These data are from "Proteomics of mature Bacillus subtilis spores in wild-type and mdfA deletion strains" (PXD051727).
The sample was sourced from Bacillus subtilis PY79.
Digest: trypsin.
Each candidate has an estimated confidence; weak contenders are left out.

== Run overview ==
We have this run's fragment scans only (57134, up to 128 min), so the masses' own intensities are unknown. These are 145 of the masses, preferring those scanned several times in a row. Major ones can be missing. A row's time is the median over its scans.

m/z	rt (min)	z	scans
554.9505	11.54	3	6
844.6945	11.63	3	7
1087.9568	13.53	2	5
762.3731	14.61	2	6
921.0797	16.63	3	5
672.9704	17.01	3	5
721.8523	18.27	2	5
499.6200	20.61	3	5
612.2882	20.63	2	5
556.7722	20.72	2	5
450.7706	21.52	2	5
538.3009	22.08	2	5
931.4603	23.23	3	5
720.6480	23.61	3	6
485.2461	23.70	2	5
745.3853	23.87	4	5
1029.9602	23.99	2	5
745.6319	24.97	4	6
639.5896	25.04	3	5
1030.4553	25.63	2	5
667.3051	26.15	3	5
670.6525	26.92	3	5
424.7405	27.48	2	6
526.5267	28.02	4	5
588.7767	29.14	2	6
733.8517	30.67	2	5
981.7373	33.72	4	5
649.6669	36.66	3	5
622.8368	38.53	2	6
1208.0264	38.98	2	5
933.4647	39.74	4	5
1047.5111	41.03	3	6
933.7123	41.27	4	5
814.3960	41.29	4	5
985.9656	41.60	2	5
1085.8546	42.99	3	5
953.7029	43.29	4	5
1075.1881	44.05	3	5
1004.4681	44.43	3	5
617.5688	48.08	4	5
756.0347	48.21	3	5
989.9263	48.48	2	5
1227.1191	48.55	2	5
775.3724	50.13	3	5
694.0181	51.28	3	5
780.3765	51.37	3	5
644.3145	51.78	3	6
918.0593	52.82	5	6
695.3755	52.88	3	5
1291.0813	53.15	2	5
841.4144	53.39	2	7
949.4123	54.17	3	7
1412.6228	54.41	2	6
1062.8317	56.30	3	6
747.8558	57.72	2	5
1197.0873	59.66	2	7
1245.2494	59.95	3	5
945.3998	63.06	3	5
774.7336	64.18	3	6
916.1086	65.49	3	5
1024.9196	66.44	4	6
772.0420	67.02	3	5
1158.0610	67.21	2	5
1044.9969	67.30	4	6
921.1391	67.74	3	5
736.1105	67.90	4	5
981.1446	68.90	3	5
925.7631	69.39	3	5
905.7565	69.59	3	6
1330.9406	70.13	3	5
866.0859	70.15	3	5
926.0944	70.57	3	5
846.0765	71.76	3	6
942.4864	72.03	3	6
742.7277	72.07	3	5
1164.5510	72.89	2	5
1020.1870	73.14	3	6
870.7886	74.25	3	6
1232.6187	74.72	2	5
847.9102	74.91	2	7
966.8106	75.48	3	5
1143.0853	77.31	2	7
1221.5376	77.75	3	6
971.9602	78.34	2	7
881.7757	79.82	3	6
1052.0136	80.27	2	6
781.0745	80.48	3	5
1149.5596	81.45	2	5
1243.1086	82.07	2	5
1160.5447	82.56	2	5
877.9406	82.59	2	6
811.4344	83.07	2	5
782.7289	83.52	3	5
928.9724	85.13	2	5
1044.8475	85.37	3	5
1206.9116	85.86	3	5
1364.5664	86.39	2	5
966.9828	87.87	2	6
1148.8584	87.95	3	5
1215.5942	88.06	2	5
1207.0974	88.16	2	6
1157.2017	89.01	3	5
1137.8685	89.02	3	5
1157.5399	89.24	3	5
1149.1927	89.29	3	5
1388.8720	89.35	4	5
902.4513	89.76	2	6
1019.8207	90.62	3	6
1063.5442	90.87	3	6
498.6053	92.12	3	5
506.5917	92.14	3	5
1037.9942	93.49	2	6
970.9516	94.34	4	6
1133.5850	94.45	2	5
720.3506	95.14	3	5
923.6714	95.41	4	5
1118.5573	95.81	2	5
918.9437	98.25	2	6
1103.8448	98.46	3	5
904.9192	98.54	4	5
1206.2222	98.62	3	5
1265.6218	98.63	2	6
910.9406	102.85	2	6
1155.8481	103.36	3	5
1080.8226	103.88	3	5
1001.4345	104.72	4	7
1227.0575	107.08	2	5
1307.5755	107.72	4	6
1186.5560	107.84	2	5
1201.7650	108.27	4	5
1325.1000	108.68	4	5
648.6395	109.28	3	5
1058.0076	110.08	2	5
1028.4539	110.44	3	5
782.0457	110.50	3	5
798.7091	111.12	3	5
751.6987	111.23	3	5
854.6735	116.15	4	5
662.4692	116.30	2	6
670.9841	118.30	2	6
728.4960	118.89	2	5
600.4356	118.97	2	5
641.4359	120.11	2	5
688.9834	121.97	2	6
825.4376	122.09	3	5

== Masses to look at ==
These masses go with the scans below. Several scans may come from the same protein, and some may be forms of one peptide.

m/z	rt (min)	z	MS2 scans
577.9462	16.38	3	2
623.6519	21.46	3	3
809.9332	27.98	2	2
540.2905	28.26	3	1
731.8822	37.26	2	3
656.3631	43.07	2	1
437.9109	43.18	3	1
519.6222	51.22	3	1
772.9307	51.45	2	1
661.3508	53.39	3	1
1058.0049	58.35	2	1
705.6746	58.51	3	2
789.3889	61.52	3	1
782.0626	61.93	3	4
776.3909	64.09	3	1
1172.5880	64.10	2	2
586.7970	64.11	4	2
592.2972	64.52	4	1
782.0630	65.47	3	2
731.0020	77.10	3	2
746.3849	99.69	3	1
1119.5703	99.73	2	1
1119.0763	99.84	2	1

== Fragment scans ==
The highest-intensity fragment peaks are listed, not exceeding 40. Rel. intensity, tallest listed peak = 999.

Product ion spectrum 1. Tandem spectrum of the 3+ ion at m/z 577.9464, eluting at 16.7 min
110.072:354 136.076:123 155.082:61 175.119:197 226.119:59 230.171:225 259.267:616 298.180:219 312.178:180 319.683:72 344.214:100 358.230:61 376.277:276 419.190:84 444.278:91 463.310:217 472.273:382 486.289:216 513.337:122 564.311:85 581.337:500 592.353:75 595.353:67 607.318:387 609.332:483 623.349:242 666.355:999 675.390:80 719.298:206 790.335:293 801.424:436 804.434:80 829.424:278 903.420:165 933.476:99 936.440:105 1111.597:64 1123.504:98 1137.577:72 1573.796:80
Assigned peaks:
| m/z | ion |
|---|---|
| 175.119 | y1 |
| 419.190 | y3 |
| 719.298 | y6 |
| 790.335 | y7 |
| 903.420 | y8 |
| 1123.504 | y10 |
| 344.214 | b1 |
| 472.273 | b2 |
| 609.332 | b3 |
| 666.355 | b4 |
| 829.424 | b5 |
| 444.278 | a2 |
| 581.337 | a3 |
| 801.424 | a5 |
| 110.072 | H immonium |
| 136.076 | Y immonium |
| 230.171 | cleaved tag |
Best candidate: (+229.16)-NQHGYLAGQDDER
How sure: 0.99
Protein: Probable murein peptide carboxypeptidase (ykfA, O34851)

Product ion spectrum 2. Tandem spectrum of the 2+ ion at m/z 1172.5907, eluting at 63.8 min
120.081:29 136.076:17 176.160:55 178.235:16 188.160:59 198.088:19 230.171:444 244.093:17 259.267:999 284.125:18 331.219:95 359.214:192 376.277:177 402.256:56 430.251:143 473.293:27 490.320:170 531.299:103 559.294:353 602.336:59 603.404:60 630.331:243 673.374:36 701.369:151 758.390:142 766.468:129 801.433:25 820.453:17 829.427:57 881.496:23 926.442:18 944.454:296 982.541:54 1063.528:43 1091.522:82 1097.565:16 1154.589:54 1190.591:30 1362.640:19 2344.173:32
Assigned peaks:
| m/z | ion |
|---|---|
| 376.277 | y1 |
| 490.320 | y2 |
| 603.404 | y3 |
| 766.468 | y4 |
| 881.496 | y5 |
| 982.541 | y6 |
| 1097.565 | y7 |
| 1154.589 | y8 |
| 359.214 | b1 |
| 430.251 | b2 |
| 559.294 | b3 |
| 630.331 | b4 |
| 701.369 | b5 |
| 758.390 | b6 |
| 829.427 | b7 |
| 944.454 | b8 |
| 1091.522 | b9 |
| 1190.591 | b10 |
| 1362.640 | b12 |
| 473.293 | y2-NH3 |
| 926.442 | b8-H2O |
| 331.219 | a1 |
| 402.256 | a2 |
| 531.299 | a3 |
| 602.336 | a4 |
| 673.374 | a5 |
| 801.433 | a7 |
| 1063.528 | a9 |
| 2344.173 | parent |
| 244.093 | int(GAD) |
| 120.081 | F immonium |
| 136.076 | Y immonium |
| 230.171 | cleaved tag |
Best candidate: (+229.16)-EAEAAGADFVGDTDYINK(+229.16)
How sure: 0.99
Protein: Large ribosomal subunit protein uL1 (rplA, Q06797)

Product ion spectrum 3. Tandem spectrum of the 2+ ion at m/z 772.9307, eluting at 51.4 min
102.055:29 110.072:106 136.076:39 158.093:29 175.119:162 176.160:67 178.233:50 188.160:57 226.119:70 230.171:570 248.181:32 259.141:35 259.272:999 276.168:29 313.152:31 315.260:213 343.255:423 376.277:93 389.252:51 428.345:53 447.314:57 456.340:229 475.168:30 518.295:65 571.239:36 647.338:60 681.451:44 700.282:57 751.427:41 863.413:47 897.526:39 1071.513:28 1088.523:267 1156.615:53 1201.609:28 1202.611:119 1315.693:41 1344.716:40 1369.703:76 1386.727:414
Assigned peaks:
| m/z | ion |
|---|---|
| 175.119 | y1 |
| 276.168 | y2 |
| 389.252 | y3 |
| 518.295 | y4 |
| 647.338 | y5 |
| 863.413 | y7 |
| 1088.523 | y9 |
| 1201.609 | y10 |
| 343.255 | b1 |
| 456.340 | b2 |
| 681.451 | b4 |
| 897.526 | b6 |
| 158.093 | y1-NH3 |
| 259.141 | y2-NH3 |
| 315.260 | a1 |
| 428.345 | a2 |
| 313.152 | int(PQS) |
| 475.168 | int(SEEE) |
| 571.239 | int(PQSEE) |
| 700.282 | int(PQSEEE) |
| 102.055 | E immonium |
| 230.171 | cleaved tag |
| 1202.611 | y10 iso1 |
Best candidate: (+229.16)-LLPQSEEEITR as its M+1 isotope
How sure: 0.99
Protein: Fructose-1,6-bisphosphatase class 2 (glpX, Q03224)

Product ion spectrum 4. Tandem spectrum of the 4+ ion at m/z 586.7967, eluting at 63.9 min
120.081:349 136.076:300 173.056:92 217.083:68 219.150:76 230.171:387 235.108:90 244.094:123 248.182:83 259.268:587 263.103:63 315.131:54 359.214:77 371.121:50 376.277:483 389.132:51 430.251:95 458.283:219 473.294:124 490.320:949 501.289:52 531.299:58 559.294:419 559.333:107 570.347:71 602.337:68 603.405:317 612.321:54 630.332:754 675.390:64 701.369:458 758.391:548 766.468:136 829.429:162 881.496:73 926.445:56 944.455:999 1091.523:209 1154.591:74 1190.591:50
Same neutral mass as scan 2, in a different charge state and at about the same time. Recurring here: that scan's b9, b10, y1, y2, y3, y4, y5 and y8.
Assigned peaks:
| m/z | ion |
|---|---|
| 376.277 | y1 |
| 490.320 | y2 |
| 603.405 | y3 |
| 766.468 | y4 |
| 881.496 | y5 |
| 1154.591 | y8 |
| 359.214 | b1 |
| 430.251 | b2 |
| 559.294 | b3 |
| 630.332 | b4 |
| 701.369 | b5 |
| 758.391 | b6 |
| 829.429 | b7 |
| 944.455 | b8 |
| 1091.523 | b9 |
| 1190.591 | b10 |
| 473.294 | y2-NH3 |
| 612.321 | b4-H2O |
| 926.445 | b8-H2O |
| 531.299 | a3 |
| 602.337 | a4 |
| 173.056 | int(GD) |
| 217.083 | int(DT) |
| 235.108 | int(DF-CO) |
| 244.094 | int(GAD) |
| 263.103 | int(DF) |
| 315.131 | int(AGAD) |
| 389.132 | int(GDTD) |
| 120.081 | F immonium |
| 136.076 | Y immonium |
| 230.171 | cleaved tag |
Best candidate: (+229.16)-EAEAAGADFVGDTDYINK(+229.16)
How sure: 0.99
Protein: Large ribosomal subunit protein uL1 (rplA, Q06797)

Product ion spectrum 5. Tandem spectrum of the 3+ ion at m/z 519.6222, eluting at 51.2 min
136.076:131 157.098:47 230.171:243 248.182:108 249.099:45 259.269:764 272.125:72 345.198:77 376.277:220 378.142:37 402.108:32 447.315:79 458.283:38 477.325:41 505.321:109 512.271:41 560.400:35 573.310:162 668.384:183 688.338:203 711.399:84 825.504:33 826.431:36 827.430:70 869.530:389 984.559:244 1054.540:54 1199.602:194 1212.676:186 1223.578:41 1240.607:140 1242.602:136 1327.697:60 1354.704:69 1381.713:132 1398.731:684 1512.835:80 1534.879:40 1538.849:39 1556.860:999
Assigned peaks: none
Best candidate: unidentified

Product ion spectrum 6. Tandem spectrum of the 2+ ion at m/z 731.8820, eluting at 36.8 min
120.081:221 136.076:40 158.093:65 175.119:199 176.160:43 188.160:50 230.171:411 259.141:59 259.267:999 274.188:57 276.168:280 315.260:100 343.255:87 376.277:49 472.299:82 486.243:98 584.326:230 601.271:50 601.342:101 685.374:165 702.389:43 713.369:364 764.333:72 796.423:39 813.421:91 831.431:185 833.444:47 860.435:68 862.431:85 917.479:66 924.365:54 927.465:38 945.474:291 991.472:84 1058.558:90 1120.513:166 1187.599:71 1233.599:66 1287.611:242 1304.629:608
Assigned peaks:
| m/z | ion |
|---|---|
| 175.119 | y1 |
| 276.168 | y2 |
| 862.431 | y7 |
| 991.472 | y8 |
| 1120.513 | y9 |
| 343.255 | b1 |
| 472.299 | b2 |
| 601.342 | b3 |
| 831.431 | b5 |
| 945.474 | b6 |
| 1058.558 | b7 |
| 1187.599 | b8 |
| 158.093 | y1-NH3 |
| 259.141 | y2-NH3 |
| 813.421 | b5-H2O |
| 927.465 | b6-H2O |
| 315.260 | a1 |
| 917.479 | a6 |
| 230.171 | cleaved tag |
Best candidate: (+229.16)-IEEETNLETR
How sure: 0.98
Protein: ATP-dependent 6-phosphofructokinase (pfkA, O34529)

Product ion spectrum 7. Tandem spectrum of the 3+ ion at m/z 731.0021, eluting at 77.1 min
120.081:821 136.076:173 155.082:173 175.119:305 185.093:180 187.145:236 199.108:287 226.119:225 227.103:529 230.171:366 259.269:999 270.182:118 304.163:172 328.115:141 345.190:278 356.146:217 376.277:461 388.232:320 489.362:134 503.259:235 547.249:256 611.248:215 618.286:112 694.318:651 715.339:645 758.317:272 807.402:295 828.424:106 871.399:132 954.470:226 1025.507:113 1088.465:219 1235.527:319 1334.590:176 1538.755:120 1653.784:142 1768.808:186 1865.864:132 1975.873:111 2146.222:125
Assigned peaks:
| m/z | ion |
|---|---|
| 175.119 | y1 |
| 611.248 | y5 |
| 758.317 | y6 |
| 871.399 | y7 |
| 345.190 | y3-CH4SO |
| 547.249 | y5-CH4SO |
| 694.318 | y6-CH4SO |
| 807.402 | y7-CH4SO |
| 954.470 | y8-CH4SO |
| 1025.507 | y9-CH4SO |
| 185.093 | b2-H2O |
| 120.081 | F immonium |
Best candidate: TTTPEEVGDTAAFLFSDM(+15.99)SR
How sure: 0.60
Competing matches: another sequence or form 0.40
Protein: Enoyl-[acyl-carrier-protein] reductase [NADH] FabI (fabI, P54616), if the peptide is right

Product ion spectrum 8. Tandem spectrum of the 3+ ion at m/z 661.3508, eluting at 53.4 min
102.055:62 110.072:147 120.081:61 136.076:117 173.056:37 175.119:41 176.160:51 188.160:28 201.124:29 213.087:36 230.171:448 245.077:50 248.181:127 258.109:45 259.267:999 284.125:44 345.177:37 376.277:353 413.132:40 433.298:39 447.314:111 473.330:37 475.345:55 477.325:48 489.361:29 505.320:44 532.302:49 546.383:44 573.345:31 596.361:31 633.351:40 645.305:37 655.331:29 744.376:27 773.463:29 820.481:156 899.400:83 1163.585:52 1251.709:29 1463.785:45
Assigned peaks: none
Best candidate: none found

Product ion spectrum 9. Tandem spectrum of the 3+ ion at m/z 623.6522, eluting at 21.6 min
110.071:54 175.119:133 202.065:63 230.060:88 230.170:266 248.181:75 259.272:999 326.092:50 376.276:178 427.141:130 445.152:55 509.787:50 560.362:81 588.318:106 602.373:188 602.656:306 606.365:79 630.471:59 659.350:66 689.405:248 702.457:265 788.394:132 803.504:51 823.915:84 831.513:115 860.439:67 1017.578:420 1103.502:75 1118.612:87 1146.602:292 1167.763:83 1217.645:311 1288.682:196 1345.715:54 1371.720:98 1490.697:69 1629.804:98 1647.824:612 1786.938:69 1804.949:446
Assigned peaks:
| m/z | ion |
|---|---|
| 175.119 | y1 |
| 702.457 | b2 |
| 1017.578 | b5 |
| 1146.602 | b6 |
| 1217.645 | b7 |
| 1288.682 | b8 |
| 659.350 | y7-CH4SO |
| 788.394 | y8-CH4SO |
| 1103.502 | y11-CH4SO |
| 1371.720 | b9-H2O |
| 803.504 | a3 |
| 1118.612 | a6 |
| 230.170 | cleaved tag |
Best candidate: (+229.16)-K(+229.16)DEADEAATSAM(+15.99)R
How sure: 0.99
Protein: Fructose-1,6-bisphosphatase class 2 (glpX, Q03224)

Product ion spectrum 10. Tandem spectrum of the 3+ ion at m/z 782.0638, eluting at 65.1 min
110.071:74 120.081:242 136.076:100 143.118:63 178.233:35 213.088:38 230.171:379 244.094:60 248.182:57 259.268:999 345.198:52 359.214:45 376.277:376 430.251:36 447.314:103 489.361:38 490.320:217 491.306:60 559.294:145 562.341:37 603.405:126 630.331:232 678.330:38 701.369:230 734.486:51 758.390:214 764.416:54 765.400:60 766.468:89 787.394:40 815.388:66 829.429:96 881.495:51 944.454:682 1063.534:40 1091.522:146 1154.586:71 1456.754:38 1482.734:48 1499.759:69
The same neutral mass as scan 2, at another charge. The peaks in common include that scan's b8, b9, y1, y2, y3, y4, y5 and y8.
Assigned peaks:
| m/z | ion |
|---|---|
| 376.277 | y1 |
| 490.320 | y2 |
| 603.405 | y3 |
| 766.468 | y4 |
| 881.495 | y5 |
| 1154.586 | y8 |
| 359.214 | b1 |
| 430.251 | b2 |
| 559.294 | b3 |
| 630.331 | b4 |
| 701.369 | b5 |
| 758.390 | b6 |
| 829.429 | b7 |
| 944.454 | b8 |
| 1091.522 | b9 |
| 1063.534 | a9 |
| 244.094 | int(GAD) |
| 120.081 | F immonium |
| 136.076 | Y immonium |
| 230.171 | cleaved tag |
Best candidate: (+229.16)-EAEAAGADFVGDTDYINK(+229.16)
How sure: 0.99
Protein: Large ribosomal subunit protein uL1 (rplA, Q06797)

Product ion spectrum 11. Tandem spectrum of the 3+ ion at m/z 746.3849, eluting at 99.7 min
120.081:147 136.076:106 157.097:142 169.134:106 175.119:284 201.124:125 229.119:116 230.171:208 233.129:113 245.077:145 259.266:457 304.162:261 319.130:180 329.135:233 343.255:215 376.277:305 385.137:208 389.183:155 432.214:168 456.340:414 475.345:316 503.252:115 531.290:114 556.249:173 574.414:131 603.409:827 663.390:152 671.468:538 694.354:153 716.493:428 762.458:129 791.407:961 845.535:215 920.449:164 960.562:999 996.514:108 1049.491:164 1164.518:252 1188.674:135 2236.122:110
Assigned peaks:
| m/z | ion |
|---|---|
| 175.119 | y1 |
| 531.290 | y4 |
| 694.354 | y5 |
| 791.407 | y6 |
| 920.449 | y7 |
| 1049.491 | y8 |
| 1164.518 | y9 |
| 343.255 | b1 |
| 456.340 | b2 |
| 603.409 | b3 |
| 716.493 | b4 |
| 845.535 | b5 |
| 960.562 | b6 |
| 1188.674 | b8 |
| 201.124 | int(DI-CO) |
| 229.119 | int(DI) |
| 245.077 | int(ED) |
| 389.183 | int(PYQ) |
| 120.081 | F immonium |
| 136.076 | Y immonium |
| 230.171 | cleaved tag |
Best candidate: (+229.16)-LLFIEDIDEEPYQIDR
How sure: 0.90
Protein: Probable murein peptide carboxypeptidase (ykfA, O34851)

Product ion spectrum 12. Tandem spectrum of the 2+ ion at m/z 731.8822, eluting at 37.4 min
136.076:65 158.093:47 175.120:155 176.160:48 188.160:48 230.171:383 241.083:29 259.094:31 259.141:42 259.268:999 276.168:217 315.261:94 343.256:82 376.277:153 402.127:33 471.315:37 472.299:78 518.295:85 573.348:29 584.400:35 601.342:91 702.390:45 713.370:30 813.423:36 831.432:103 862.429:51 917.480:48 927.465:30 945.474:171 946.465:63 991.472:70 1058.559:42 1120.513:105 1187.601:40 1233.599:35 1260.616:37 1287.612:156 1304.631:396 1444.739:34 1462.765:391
The same precursor as scan 6. Recurring here: scan 6's b6, b7, b8, y1, y2, y7, y8 and y9.
Assigned peaks:
| m/z | ion |
|---|---|
| 175.120 | y1 |
| 276.168 | y2 |
| 518.295 | y4 |
| 862.429 | y7 |
| 991.472 | y8 |
| 1120.513 | y9 |
| 343.256 | b1 |
| 472.299 | b2 |
| 601.342 | b3 |
| 831.432 | b5 |
| 945.474 | b6 |
| 1058.559 | b7 |
| 1187.601 | b8 |
| 158.093 | y1-NH3 |
| 259.141 | y2-NH3 |
| 813.423 | b5-H2O |
| 927.465 | b6-H2O |
| 315.261 | a1 |
| 573.348 | a3 |
| 917.480 | a6 |
| 1462.765 | parent |
| 230.171 | cleaved tag |
Best candidate: (+229.16)-IEEETNLETR
How sure: 0.99
Protein: ATP-dependent 6-phosphofructokinase (pfkA, O34529)

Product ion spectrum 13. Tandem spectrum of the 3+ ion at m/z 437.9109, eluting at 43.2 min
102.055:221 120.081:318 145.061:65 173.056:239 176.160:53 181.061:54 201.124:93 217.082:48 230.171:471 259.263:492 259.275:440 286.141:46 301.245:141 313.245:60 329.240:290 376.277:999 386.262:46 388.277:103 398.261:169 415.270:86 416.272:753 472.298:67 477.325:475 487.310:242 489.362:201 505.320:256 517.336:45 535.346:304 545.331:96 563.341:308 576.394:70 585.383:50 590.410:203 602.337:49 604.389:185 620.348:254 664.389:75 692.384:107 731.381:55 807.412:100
Assigned peaks:
| m/z | ion |
|---|---|
| 376.277 | y1 |
| 505.320 | y2 |
| 620.348 | y3 |
| 329.240 | b1 |
| 416.272 | b2 |
| 563.341 | b3 |
| 692.384 | b4 |
| 807.412 | b5 |
| 487.310 | y2-H2O |
| 602.337 | y3-H2O |
| 731.381 | y4-H2O |
| 398.261 | b2-H2O |
| 545.331 | b3-H2O |
| 301.245 | a1 |
| 388.277 | a2 |
| 535.346 | a3 |
| 664.389 | a4 |
| 102.055 | E immonium |
| 120.081 | F immonium |
| 230.171 | cleaved tag |
Best candidate: (+229.16)-VSFEDEK(+229.16)
How sure: 0.99
Protein: Large ribosomal subunit protein uL1 (rplA, Q06797)

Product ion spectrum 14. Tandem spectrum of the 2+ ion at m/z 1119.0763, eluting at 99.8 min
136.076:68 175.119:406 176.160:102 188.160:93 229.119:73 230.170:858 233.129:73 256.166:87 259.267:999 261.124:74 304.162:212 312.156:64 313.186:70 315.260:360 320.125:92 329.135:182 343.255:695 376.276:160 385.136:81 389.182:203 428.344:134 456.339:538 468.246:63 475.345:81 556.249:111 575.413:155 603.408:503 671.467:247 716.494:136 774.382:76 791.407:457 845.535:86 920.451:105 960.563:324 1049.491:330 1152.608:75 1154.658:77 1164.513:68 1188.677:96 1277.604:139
Same neutral mass as scan 11, in a different charge state and at about the same time. Shared peaks include scan 11's b5, b6, b8, y1, y6, y7, y8 and y9.
Assigned peaks:
| m/z | ion |
|---|---|
| 175.119 | y1 |
| 791.407 | y6 |
| 920.451 | y7 |
| 1049.491 | y8 |
| 1164.513 | y9 |
| 1277.604 | y10 |
| 343.255 | b1 |
| 456.339 | b2 |
| 603.408 | b3 |
| 716.494 | b4 |
| 845.535 | b5 |
| 960.563 | b6 |
| 1188.677 | b8 |
| 774.382 | y6-NH3 |
| 315.260 | a1 |
| 428.344 | a2 |
| 575.413 | a3 |
| 229.119 | int(DI) |
| 233.129 | int(PY-CO) |
| 261.124 | int(PY) |
| 389.182 | int(PYQ) |
| 136.076 | Y immonium |
| 230.170 | cleaved tag |
Best candidate: (+229.16)-LLFIEDIDEEPYQIDR
How sure: 0.99
Protein: Probable murein peptide carboxypeptidase (ykfA, O34851)

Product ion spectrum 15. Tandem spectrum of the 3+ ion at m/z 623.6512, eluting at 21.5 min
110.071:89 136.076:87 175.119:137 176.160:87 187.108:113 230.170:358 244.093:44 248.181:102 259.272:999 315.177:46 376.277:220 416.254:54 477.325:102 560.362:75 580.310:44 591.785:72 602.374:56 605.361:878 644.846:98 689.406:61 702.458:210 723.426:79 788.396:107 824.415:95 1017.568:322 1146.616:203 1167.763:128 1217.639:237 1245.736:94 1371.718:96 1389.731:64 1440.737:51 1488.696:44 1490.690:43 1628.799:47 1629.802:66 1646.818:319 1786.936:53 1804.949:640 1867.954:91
The same precursor as scan 9 and at about the same time. Shared peaks include scan 9's b2, b5, b6, b7 and y1.
Assigned peaks:
| m/z | ion |
|---|---|
| 175.119 | y1 |
| 702.458 | b2 |
| 416.254 | b3++ |
| 1017.568 | b5 |
| 1146.616 | b6 |
| 1217.639 | b7 |
| 644.846 | b8++ |
| 1389.731 | b9 |
| 788.396 | y8-CH4SO |
| 1371.718 | b9-H2O |
| 230.170 | cleaved tag |
Best candidate: (+229.16)-K(+229.16)DEADEAATSAM(+15.99)R
How sure: 0.99
Protein: Fructose-1,6-bisphosphatase class 2 (glpX, Q03224)

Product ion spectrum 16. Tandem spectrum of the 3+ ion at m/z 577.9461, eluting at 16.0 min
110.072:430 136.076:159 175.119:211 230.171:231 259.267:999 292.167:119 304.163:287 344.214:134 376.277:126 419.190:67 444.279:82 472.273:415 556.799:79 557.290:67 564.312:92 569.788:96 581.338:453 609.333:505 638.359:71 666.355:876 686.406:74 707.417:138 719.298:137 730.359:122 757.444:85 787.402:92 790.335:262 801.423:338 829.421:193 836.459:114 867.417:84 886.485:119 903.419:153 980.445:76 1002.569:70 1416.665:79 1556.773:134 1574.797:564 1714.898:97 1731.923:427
Same precursor as scan 1. Recurring here: scan 1's b3, b4, b5, y1, y3, y6, y7 and y8.
Assigned peaks:
| m/z | ion |
|---|---|
| 175.119 | y1 |
| 304.163 | y2 |
| 419.190 | y3 |
| 719.298 | y6 |
| 790.335 | y7 |
| 903.419 | y8 |
| 344.214 | b1 |
| 472.273 | b2 |
| 609.333 | b3 |
| 666.355 | b4 |
| 829.421 | b5 |
| 444.279 | a2 |
| 581.338 | a3 |
| 638.359 | a4 |
| 801.423 | a5 |
| 110.072 | H immonium |
| 136.076 | Y immonium |
| 230.171 | cleaved tag |
Best candidate: (+229.16)-NQHGYLAGQDDER
How sure: 0.99
Protein: Probable murein peptide carboxypeptidase (ykfA, O34851)

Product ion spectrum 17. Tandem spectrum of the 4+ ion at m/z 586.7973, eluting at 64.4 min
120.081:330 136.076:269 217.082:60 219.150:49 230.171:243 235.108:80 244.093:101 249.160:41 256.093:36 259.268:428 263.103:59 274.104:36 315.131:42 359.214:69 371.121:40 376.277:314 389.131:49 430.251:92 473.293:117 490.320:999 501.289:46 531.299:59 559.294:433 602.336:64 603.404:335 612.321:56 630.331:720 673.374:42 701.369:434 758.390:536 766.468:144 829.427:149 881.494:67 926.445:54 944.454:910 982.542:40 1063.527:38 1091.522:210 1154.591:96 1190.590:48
Same precursor as scan 4. Shared peaks include that scan's b9, b10, y1, y2, y3, y4, y5 and y8.
Assigned peaks:
| m/z | ion |
|---|---|
| 376.277 | y1 |
| 490.320 | y2 |
| 603.404 | y3 |
| 766.468 | y4 |
| 881.494 | y5 |
| 982.542 | y6 |
| 1154.591 | y8 |
| 359.214 | b1 |
| 430.251 | b2 |
| 559.294 | b3 |
| 630.331 | b4 |
| 701.369 | b5 |
| 758.390 | b6 |
| 829.427 | b7 |
| 944.454 | b8 |
| 1091.522 | b9 |
| 1190.590 | b10 |
| 473.293 | y2-NH3 |
| 612.321 | b4-H2O |
| 926.445 | b8-H2O |
| 531.299 | a3 |
| 602.336 | a4 |
| 673.374 | a5 |
| 1063.527 | a9 |
| 217.082 | int(DT) |
| 235.108 | int(DF-CO) |
| 244.093 | int(GAD) |
| 256.093 | int(GDT-H2O) |
| 263.103 | int(DF) |
| 274.104 | int(GDT) |
| 315.131 | int(AGAD) |
| 389.131 | int(GDTD) |
| 120.081 | F immonium |
| 136.076 | Y immonium |
| 230.171 | cleaved tag |
Best candidate: (+229.16)-EAEAAGADFVGDTDYINK(+229.16)
How sure: 0.99
Protein: Large ribosomal subunit protein uL1 (rplA, Q06797)

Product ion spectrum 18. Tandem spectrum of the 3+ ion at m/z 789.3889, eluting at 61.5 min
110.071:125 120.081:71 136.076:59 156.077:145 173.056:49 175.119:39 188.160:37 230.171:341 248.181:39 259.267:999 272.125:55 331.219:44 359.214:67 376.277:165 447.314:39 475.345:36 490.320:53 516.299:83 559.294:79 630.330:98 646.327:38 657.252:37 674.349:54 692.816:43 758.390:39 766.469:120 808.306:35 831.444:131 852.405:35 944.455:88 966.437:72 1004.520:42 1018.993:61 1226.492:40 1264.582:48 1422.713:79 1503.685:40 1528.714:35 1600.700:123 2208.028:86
Assigned peaks:
| m/z | ion |
|---|---|
| 376.277 | y1 |
| 490.320 | y2 |
| 766.469 | y4 |
| 1422.713 | y10 |
| 359.214 | b1 |
| 559.294 | b3 |
| 630.330 | b4 |
| 758.390 | b6 |
| 944.455 | b8 |
| 1600.700 | b14 |
| 331.219 | a1 |
| 272.125 | int(AEA) |
| 120.081 | F immonium |
| 136.076 | Y immonium |
| 230.171 | cleaved tag |
Best candidate: (+229.16)-EAEAAGADFVGDTDYINK(+229.16) with a sodium ion in place of a proton (+21.982 Da); the site is not settled
How sure: 0.40
Competing matches: another sequence or form 0.60
Protein: Large ribosomal subunit protein uL1 (rplA, Q06797), if the peptide is right

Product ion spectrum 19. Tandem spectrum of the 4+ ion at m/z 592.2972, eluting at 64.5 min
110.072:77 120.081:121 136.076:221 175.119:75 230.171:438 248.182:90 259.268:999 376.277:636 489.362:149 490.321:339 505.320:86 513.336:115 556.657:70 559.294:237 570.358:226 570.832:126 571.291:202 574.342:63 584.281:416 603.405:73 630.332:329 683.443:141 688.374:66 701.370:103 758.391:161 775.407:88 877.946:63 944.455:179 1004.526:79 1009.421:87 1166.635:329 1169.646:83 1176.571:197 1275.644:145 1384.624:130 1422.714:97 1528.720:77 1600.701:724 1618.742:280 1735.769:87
Against scan 10, the neutral mass is about 21.99 Da heavier. Shared peaks include that scan's b3, b4, b5, b6, b8, y1, y2 and y3. Moved by the same mass: scan 10's y8 to 1176.571.
Assigned peaks:
| m/z | ion |
|---|---|
| 376.277 | y1 |
| 490.321 | y2 |
| 603.405 | y3 |
| 1176.571 | y8 |
| 1275.644 | y9 |
| 1422.714 | y10 |
| 559.294 | b3 |
| 630.332 | b4 |
| 701.370 | b5 |
| 758.391 | b6 |
| 944.455 | b8 |
| 1384.624 | b12 |
| 1600.701 | b14 |
| 120.081 | F immonium |
| 136.076 | Y immonium |
| 230.171 | cleaved tag |
Best candidate: (+229.16)-EAEAAGADFVGDTDYINK(+229.16) with a sodium ion in place of a proton (+21.982 Da) (unlocalised)
How sure: 0.90
Protein: Large ribosomal subunit protein uL1 (rplA, Q06797)

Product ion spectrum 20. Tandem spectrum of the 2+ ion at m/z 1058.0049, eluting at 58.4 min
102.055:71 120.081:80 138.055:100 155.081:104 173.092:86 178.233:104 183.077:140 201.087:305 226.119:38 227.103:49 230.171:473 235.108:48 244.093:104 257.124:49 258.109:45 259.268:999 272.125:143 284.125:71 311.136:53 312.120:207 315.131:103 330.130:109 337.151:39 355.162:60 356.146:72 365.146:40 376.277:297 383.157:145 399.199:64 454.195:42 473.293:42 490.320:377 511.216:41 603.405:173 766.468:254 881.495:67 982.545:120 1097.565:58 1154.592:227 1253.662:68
Relative to scan 4, this peptide measures about 229.16 Da lighter. The peaks in common include scan 4's y1, y2, y3, y4, y5 and y8. Moved by the same mass: that scan's b2 to 201.087, b3 to 330.130.
Assigned peaks:
| m/z | ion |
|---|---|
| 376.277 | y1 |
| 490.320 | y2 |
| 603.405 | y3 |
| 766.468 | y4 |
| 881.495 | y5 |
| 982.545 | y6 |
| 1097.565 | y7 |
| 1154.592 | y8 |
| 1253.662 | y9 |
| 201.087 | b2 |
| 330.130 | b3 |
| 473.293 | y2-NH3 |
| 183.077 | b2-H2O |
| 312.120 | b3-H2O |
| 383.157 | b4-H2O |
| 454.195 | b5-H2O |
| 511.216 | b6-H2O |
| 102.055 | a1 |
| 173.092 | a2 |
| 244.093 | int(GAD) |
| 272.125 | int(AEA) |
| 315.131 | int(AGAD) |
| 120.081 | F immonium |
| 230.171 | cleaved tag |
Best candidate: EAEAAGADFVGDTDYINK(+229.16)
How sure: 0.99
Protein: Large ribosomal subunit protein uL1 (rplA, Q06797)

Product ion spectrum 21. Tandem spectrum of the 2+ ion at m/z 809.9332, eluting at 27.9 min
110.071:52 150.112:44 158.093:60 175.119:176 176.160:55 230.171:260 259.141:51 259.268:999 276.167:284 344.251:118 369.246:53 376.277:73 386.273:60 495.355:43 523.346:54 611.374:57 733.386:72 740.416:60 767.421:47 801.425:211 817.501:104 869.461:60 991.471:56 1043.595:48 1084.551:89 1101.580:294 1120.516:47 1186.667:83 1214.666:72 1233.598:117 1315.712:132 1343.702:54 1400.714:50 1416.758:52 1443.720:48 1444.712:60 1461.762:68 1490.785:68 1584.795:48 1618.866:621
Compared with scan 12, the neutral mass is about 156.10 Da heavier. Shared peaks include scan 12's y1, y2, y8 and y9. Shifted by that mass: scan 12's b6 to 1101.580 (b7 here), b7 to 1214.666 (b8 here), b8 to 1343.702 (b9 here).
Assigned peaks:
| m/z | ion |
|---|---|
| 175.119 | y1 |
| 276.167 | y2 |
| 733.386 | y6 |
| 991.471 | y8 |
| 1120.516 | y9 |
| 1233.598 | y10 |
| 386.273 | b1 |
| 1101.580 | b7 |
| 1214.666 | b8 |
| 1343.702 | b9 |
| 158.093 | y1-NH3 |
| 259.141 | y2-NH3 |
| 611.374 | b3-NH3 |
| 740.416 | b4-NH3 |
| 869.461 | b5-NH3 |
| 1084.551 | b7-NH3 |
| 1186.667 | a8 |
| 1315.712 | a9 |
| 801.425 | parent-NH3++ |
| 1618.866 | parent |
| 230.171 | cleaved tag |
Best candidate: (+229.16)-RIEEETNLETR
How sure: 0.99
Protein: ATP-dependent 6-phosphofructokinase (pfkA, O34529)

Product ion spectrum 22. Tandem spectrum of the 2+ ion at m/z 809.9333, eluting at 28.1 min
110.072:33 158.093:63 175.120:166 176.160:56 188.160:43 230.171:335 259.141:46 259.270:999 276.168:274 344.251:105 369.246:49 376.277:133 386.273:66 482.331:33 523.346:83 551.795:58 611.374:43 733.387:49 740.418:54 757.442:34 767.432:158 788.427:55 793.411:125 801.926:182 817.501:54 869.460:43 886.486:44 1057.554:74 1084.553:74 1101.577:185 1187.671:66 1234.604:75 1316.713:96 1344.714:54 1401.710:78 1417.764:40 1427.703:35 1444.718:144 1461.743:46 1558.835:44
Same precursor as scan 21 and at about the same time. Shared peaks include scan 21's b1, b7, y1, y2 and y6.
Assigned peaks:
| m/z | ion |
|---|---|
| 175.120 | y1 |
| 276.168 | y2 |
| 733.387 | y6 |
| 386.273 | b1 |
| 757.442 | b4 |
| 886.486 | b5 |
| 1101.577 | b7 |
| 158.093 | y1-NH3 |
| 259.141 | y2-NH3 |
| 482.331 | b2-NH3 |
| 611.374 | b3-NH3 |
| 740.418 | b4-NH3 |
| 869.460 | b5-NH3 |
| 1084.553 | b7-NH3 |
| 230.171 | cleaved tag |
Best candidate: (+229.16)-RIEEETNLETR
How sure: 0.99
Protein: ATP-dependent 6-phosphofructokinase (pfkA, O34529)

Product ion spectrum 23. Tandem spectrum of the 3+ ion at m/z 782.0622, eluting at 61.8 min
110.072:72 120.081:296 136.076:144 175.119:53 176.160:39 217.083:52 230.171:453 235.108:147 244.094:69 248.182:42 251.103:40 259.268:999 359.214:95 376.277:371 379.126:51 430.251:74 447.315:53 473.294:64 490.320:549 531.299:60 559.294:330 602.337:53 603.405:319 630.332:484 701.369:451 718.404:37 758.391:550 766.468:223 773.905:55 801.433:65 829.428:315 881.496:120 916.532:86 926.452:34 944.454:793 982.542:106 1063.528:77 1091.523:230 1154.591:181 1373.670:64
Same neutral mass as scan 2, in a different charge state, but 2 min earlier. Recurring here: scan 2's b9, y1, y2, y3, y4, y5, y6 and y8.
Assigned peaks:
| m/z | ion |
|---|---|
| 376.277 | y1 |
| 490.320 | y2 |
| 603.405 | y3 |
| 766.468 | y4 |
| 881.496 | y5 |
| 982.542 | y6 |
| 1154.591 | y8 |
| 359.214 | b1 |
| 430.251 | b2 |
| 559.294 | b3 |
| 630.332 | b4 |
| 701.369 | b5 |
| 758.391 | b6 |
| 829.428 | b7 |
| 944.454 | b8 |
| 1091.523 | b9 |
| 473.294 | y2-NH3 |
| 926.452 | b8-H2O |
| 531.299 | a3 |
| 602.337 | a4 |
| 801.433 | a7 |
| 1063.528 | a9 |
| 217.083 | int(DT) |
| 244.094 | int(GAD) |
| 120.081 | F immonium |
| 136.076 | Y immonium |
| 230.171 | cleaved tag |
Best candidate: (+229.16)-EAEAAGADFVGDTDYINK(+229.16)
How sure: 0.99
Protein: Large ribosomal subunit protein uL1 (rplA, Q06797)

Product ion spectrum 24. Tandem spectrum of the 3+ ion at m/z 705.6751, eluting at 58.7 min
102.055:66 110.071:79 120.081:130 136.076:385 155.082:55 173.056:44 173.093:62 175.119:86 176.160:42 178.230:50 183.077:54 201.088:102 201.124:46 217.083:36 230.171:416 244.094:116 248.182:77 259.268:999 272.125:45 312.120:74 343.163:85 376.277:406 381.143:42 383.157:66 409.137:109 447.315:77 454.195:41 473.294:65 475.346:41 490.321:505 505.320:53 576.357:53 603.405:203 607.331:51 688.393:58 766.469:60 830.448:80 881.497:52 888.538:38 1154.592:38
Same neutral mass as scan 20, in a different charge state and at about the same time. The peaks in common include scan 20's b2, y1, y2, y3, y4, y5 and y8.
Assigned peaks:
| m/z | ion |
|---|---|
| 376.277 | y1 |
| 490.321 | y2 |
| 603.405 | y3 |
| 766.469 | y4 |
| 881.497 | y5 |
| 1154.592 | y8 |
| 201.088 | b2 |
| 473.294 | y2-NH3 |
| 183.077 | b2-H2O |
| 312.120 | b3-H2O |
| 383.157 | b4-H2O |
| 454.195 | b5-H2O |
| 102.055 | a1 |
| 173.093 | a2 |
| 173.056 | int(GD) |
| 217.083 | int(DT) |
| 244.094 | int(GAD) |
| 272.125 | int(AEA) |
| 343.163 | int(AEAA) |
| 120.081 | F immonium |
| 136.076 | Y immonium |
| 230.171 | cleaved tag |
Best candidate: EAEAAGADFVGDTDYINK(+229.16)
How sure: 0.90
Protein: Large ribosomal subunit protein uL1 (rplA, Q06797)

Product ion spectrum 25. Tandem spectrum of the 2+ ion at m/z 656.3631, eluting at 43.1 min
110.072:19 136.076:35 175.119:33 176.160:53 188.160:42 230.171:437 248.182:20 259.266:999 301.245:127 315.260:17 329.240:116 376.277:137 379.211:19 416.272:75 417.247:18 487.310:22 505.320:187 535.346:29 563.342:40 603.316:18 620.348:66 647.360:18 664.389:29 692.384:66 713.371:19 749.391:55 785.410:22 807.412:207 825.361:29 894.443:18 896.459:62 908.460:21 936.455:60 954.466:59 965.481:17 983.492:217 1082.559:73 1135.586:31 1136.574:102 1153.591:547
Same neutral mass as scan 13, in a different charge state and at about the same time. Recurring here: scan 13's b1, b2, b3, b4, b5, y1, y2 and y3.
Assigned peaks:
| m/z | ion |
|---|---|
| 376.277 | y1 |
| 505.320 | y2 |
| 620.348 | y3 |
| 749.391 | y4 |
| 896.459 | y5 |
| 983.492 | y6 |
| 329.240 | b1 |
| 416.272 | b2 |
| 563.342 | b3 |
| 692.384 | b4 |
| 807.412 | b5 |
| 936.455 | b6 |
| 487.310 | y2-H2O |
| 603.316 | y3-NH3 |
| 965.481 | y6-H2O |
| 301.245 | a1 |
| 535.346 | a3 |
| 664.389 | a4 |
| 908.460 | a6 |
| 647.360 | parent-H2O++ |
| 230.171 | cleaved tag |
Best candidate: (+229.16)-VSFEDEK(+229.16)
How sure: 0.99
Protein: Large ribosomal subunit protein uL1 (rplA, Q06797)

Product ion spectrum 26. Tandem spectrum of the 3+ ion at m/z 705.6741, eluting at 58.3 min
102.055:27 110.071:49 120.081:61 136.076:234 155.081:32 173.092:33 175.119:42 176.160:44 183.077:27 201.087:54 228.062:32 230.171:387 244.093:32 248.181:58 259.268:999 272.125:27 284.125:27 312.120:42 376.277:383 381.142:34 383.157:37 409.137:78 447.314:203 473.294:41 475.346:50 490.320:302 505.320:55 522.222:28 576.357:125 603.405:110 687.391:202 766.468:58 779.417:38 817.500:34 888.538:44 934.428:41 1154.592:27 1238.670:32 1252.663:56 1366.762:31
Same precursor as scan 24 and at about the same time. Recurring here: scan 24's b2, y1, y2, y3, y4 and y8.
Assigned peaks:
| m/z | ion |
|---|---|
| 376.277 | y1 |
| 490.320 | y2 |
| 603.405 | y3 |
| 766.468 | y4 |
| 1154.592 | y8 |
| 201.087 | b2 |
| 473.294 | y2-NH3 |
| 183.077 | b2-H2O |
| 312.120 | b3-H2O |
| 383.157 | b4-H2O |
| 102.055 | a1 |
| 173.092 | a2 |
| 244.093 | int(GAD) |
| 272.125 | int(AEA) |
| 120.081 | F immonium |
| 136.076 | Y immonium |
| 230.171 | cleaved tag |
Best candidate: EAEAAGADFVGDTDYINK(+229.16)
How sure: 0.90
Protein: Large ribosomal subunit protein uL1 (rplA, Q06797)

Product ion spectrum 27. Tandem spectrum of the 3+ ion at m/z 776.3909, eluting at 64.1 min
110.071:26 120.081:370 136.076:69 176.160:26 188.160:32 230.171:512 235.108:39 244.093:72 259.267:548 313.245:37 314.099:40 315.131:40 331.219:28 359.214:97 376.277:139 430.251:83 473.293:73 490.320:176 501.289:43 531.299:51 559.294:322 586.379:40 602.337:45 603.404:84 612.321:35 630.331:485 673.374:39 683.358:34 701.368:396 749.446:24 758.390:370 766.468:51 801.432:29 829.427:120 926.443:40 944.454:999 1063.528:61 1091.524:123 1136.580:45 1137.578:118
Assigned peaks: none
Best candidate: unidentified

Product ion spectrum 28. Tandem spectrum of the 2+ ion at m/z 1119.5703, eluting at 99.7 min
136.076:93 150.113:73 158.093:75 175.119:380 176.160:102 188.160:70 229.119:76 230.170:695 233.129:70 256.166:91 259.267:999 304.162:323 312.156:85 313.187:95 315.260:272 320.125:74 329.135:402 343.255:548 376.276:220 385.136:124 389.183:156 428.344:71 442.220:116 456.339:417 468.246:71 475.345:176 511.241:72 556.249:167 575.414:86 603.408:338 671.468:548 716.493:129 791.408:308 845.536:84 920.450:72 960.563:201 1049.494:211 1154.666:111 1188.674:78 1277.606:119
Assigned peaks:
| m/z | ion |
|---|---|
| 175.119 | y1 |
| 791.408 | y6 |
| 920.450 | y7 |
| 1049.494 | y8 |
| 1277.606 | y10 |
| 343.255 | b1 |
| 456.339 | b2 |
| 603.408 | b3 |
| 716.493 | b4 |
| 845.536 | b5 |
| 960.563 | b6 |
| 1188.674 | b8 |
| 158.093 | y1-NH3 |
| 315.260 | a1 |
| 428.344 | a2 |
| 575.414 | a3 |
| 229.119 | int(DI) |
| 389.183 | int(PYQ) |
| 136.076 | Y immonium |
| 230.170 | cleaved tag |
Best candidate: (+229.16)-LLFIEDIDEEPYQIDR as its M+1 isotope
How sure: 0.90
Protein: Probable murein peptide carboxypeptidase (ykfA, O34851)

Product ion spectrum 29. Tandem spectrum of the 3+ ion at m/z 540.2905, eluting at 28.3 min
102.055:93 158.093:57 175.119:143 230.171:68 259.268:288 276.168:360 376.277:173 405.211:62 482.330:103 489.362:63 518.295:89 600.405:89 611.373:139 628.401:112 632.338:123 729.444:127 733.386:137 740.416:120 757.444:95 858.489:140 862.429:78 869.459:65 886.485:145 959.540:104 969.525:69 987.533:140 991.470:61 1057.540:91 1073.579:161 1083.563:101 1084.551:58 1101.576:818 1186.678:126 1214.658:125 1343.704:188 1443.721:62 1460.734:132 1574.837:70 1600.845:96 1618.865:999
The same neutral mass as scan 21, in a different charge state and at about the same time. Recurring here: that scan's b7, b8, b9, y1, y2, y6 and y8.
Assigned peaks:
| m/z | ion |
|---|---|
| 175.119 | y1 |
| 276.168 | y2 |
| 405.211 | y3 |
| 518.295 | y4 |
| 632.338 | y5 |
| 733.386 | y6 |
| 862.429 | y7 |
| 991.470 | y8 |
| 628.401 | b3 |
| 757.444 | b4 |
| 886.485 | b5 |
| 987.533 | b6 |
| 1101.576 | b7 |
| 1214.658 | b8 |
| 1343.704 | b9 |
| 158.093 | y1-NH3 |
| 482.330 | b2-NH3 |
| 611.373 | b3-NH3 |
| 740.416 | b4-NH3 |
| 869.459 | b5-NH3 |
| 969.525 | b6-H2O |
| 1083.563 | b7-H2O |
| 1084.551 | b7-NH3 |
| 600.405 | a3 |
| 729.444 | a4 |
| 858.489 | a5 |
| 959.540 | a6 |
| 1073.579 | a7 |
| 1618.865 | parent |
| 102.055 | E immonium |
| 230.171 | cleaved tag |
Best candidate: (+229.16)-RIEEETNLETR
How sure: 0.99
Protein: ATP-dependent 6-phosphofructokinase (pfkA, O34529)

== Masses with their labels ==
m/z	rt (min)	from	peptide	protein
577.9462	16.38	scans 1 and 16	(+229.16)-NQHGYLAGQDDER	ykfA
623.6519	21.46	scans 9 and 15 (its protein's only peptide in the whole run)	(+229.16)-K(+229.16)DEADEAATSAM(+15.99)R	glpX (rests on one peptide)
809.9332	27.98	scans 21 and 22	(+229.16)-RIEEETNLETR	pfkA
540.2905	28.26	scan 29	(+229.16)-RIEEETNLETR	pfkA
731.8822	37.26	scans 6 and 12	(+229.16)-IEEETNLETR	pfkA
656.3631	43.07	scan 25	(+229.16)-VSFEDEK(+229.16)	rplA
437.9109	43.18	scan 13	(+229.16)-VSFEDEK(+229.16)	rplA
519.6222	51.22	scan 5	unknown	-
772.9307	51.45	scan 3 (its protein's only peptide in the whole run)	(+229.16)-LLPQSEEEITR as its M+1 isotope	glpX (rests on one peptide)
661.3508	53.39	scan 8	unknown	-
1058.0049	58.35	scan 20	EAEAAGADFVGDTDYINK(+229.16)	rplA
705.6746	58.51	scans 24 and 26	EAEAAGADFVGDTDYINK(+229.16)	rplA
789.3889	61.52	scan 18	(+229.16)-EAEAAGADFVGDTDYINK(+229.16) + a sodium ion in place of a proton (+21.982 Da) (site open) (only a guess)	rplA, if the peptide is right
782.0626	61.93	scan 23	(+229.16)-EAEAAGADFVGDTDYINK(+229.16)	rplA
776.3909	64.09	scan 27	unknown	-
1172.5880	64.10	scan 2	(+229.16)-EAEAAGADFVGDTDYINK(+229.16)	rplA
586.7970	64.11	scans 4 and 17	(+229.16)-EAEAAGADFVGDTDYINK(+229.16)	rplA
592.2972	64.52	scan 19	(+229.16)-EAEAAGADFVGDTDYINK(+229.16), carrying a sodium ion in place of a proton (+21.982 Da) at an undetermined site	rplA
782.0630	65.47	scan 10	(+229.16)-EAEAAGADFVGDTDYINK(+229.16)	rplA
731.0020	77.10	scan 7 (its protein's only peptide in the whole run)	TTTPEEVGDTAAFLFSDM(+15.99)SR (uncertain)	fabI, if the peptide is right (rests on one peptide)
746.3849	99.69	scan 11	(+229.16)-LLFIEDIDEEPYQIDR	ykfA
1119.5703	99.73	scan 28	(+229.16)-LLFIEDIDEEPYQIDR as its M+1 isotope	ykfA
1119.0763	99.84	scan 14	(+229.16)-LLFIEDIDEEPYQIDR	ykfA

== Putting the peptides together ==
- Scans 1, 11, 14, 16 and 28: 2 peptides of Probable murein peptide carboxypeptidase (ykfA, O34851). These scans cover residues 56-68 and 210-225 of its 319 residues.
- Scans 2, 4, 10, 13, 17, 19, 20, 23, 24, 25 and 26: 2 peptides of Large ribosomal subunit protein uL1 (rplA, Q06797). These scans cover residues 86-103 and 178-184 of its 232 residues. Scan 18 may belong here too.
- Scans 3, 9 and 15: 2 peptides of Fructose-1,6-bisphosphatase class 2 (glpX, Q03224). These scans cover residues 29-41 and 232-242 of its 321 residues.
- Scans 6, 12, 21, 22 and 29: 2 peptides of ATP-dependent 6-phosphofructokinase (pfkA, O34529). These scans cover residues 233-243 of its 319 residues.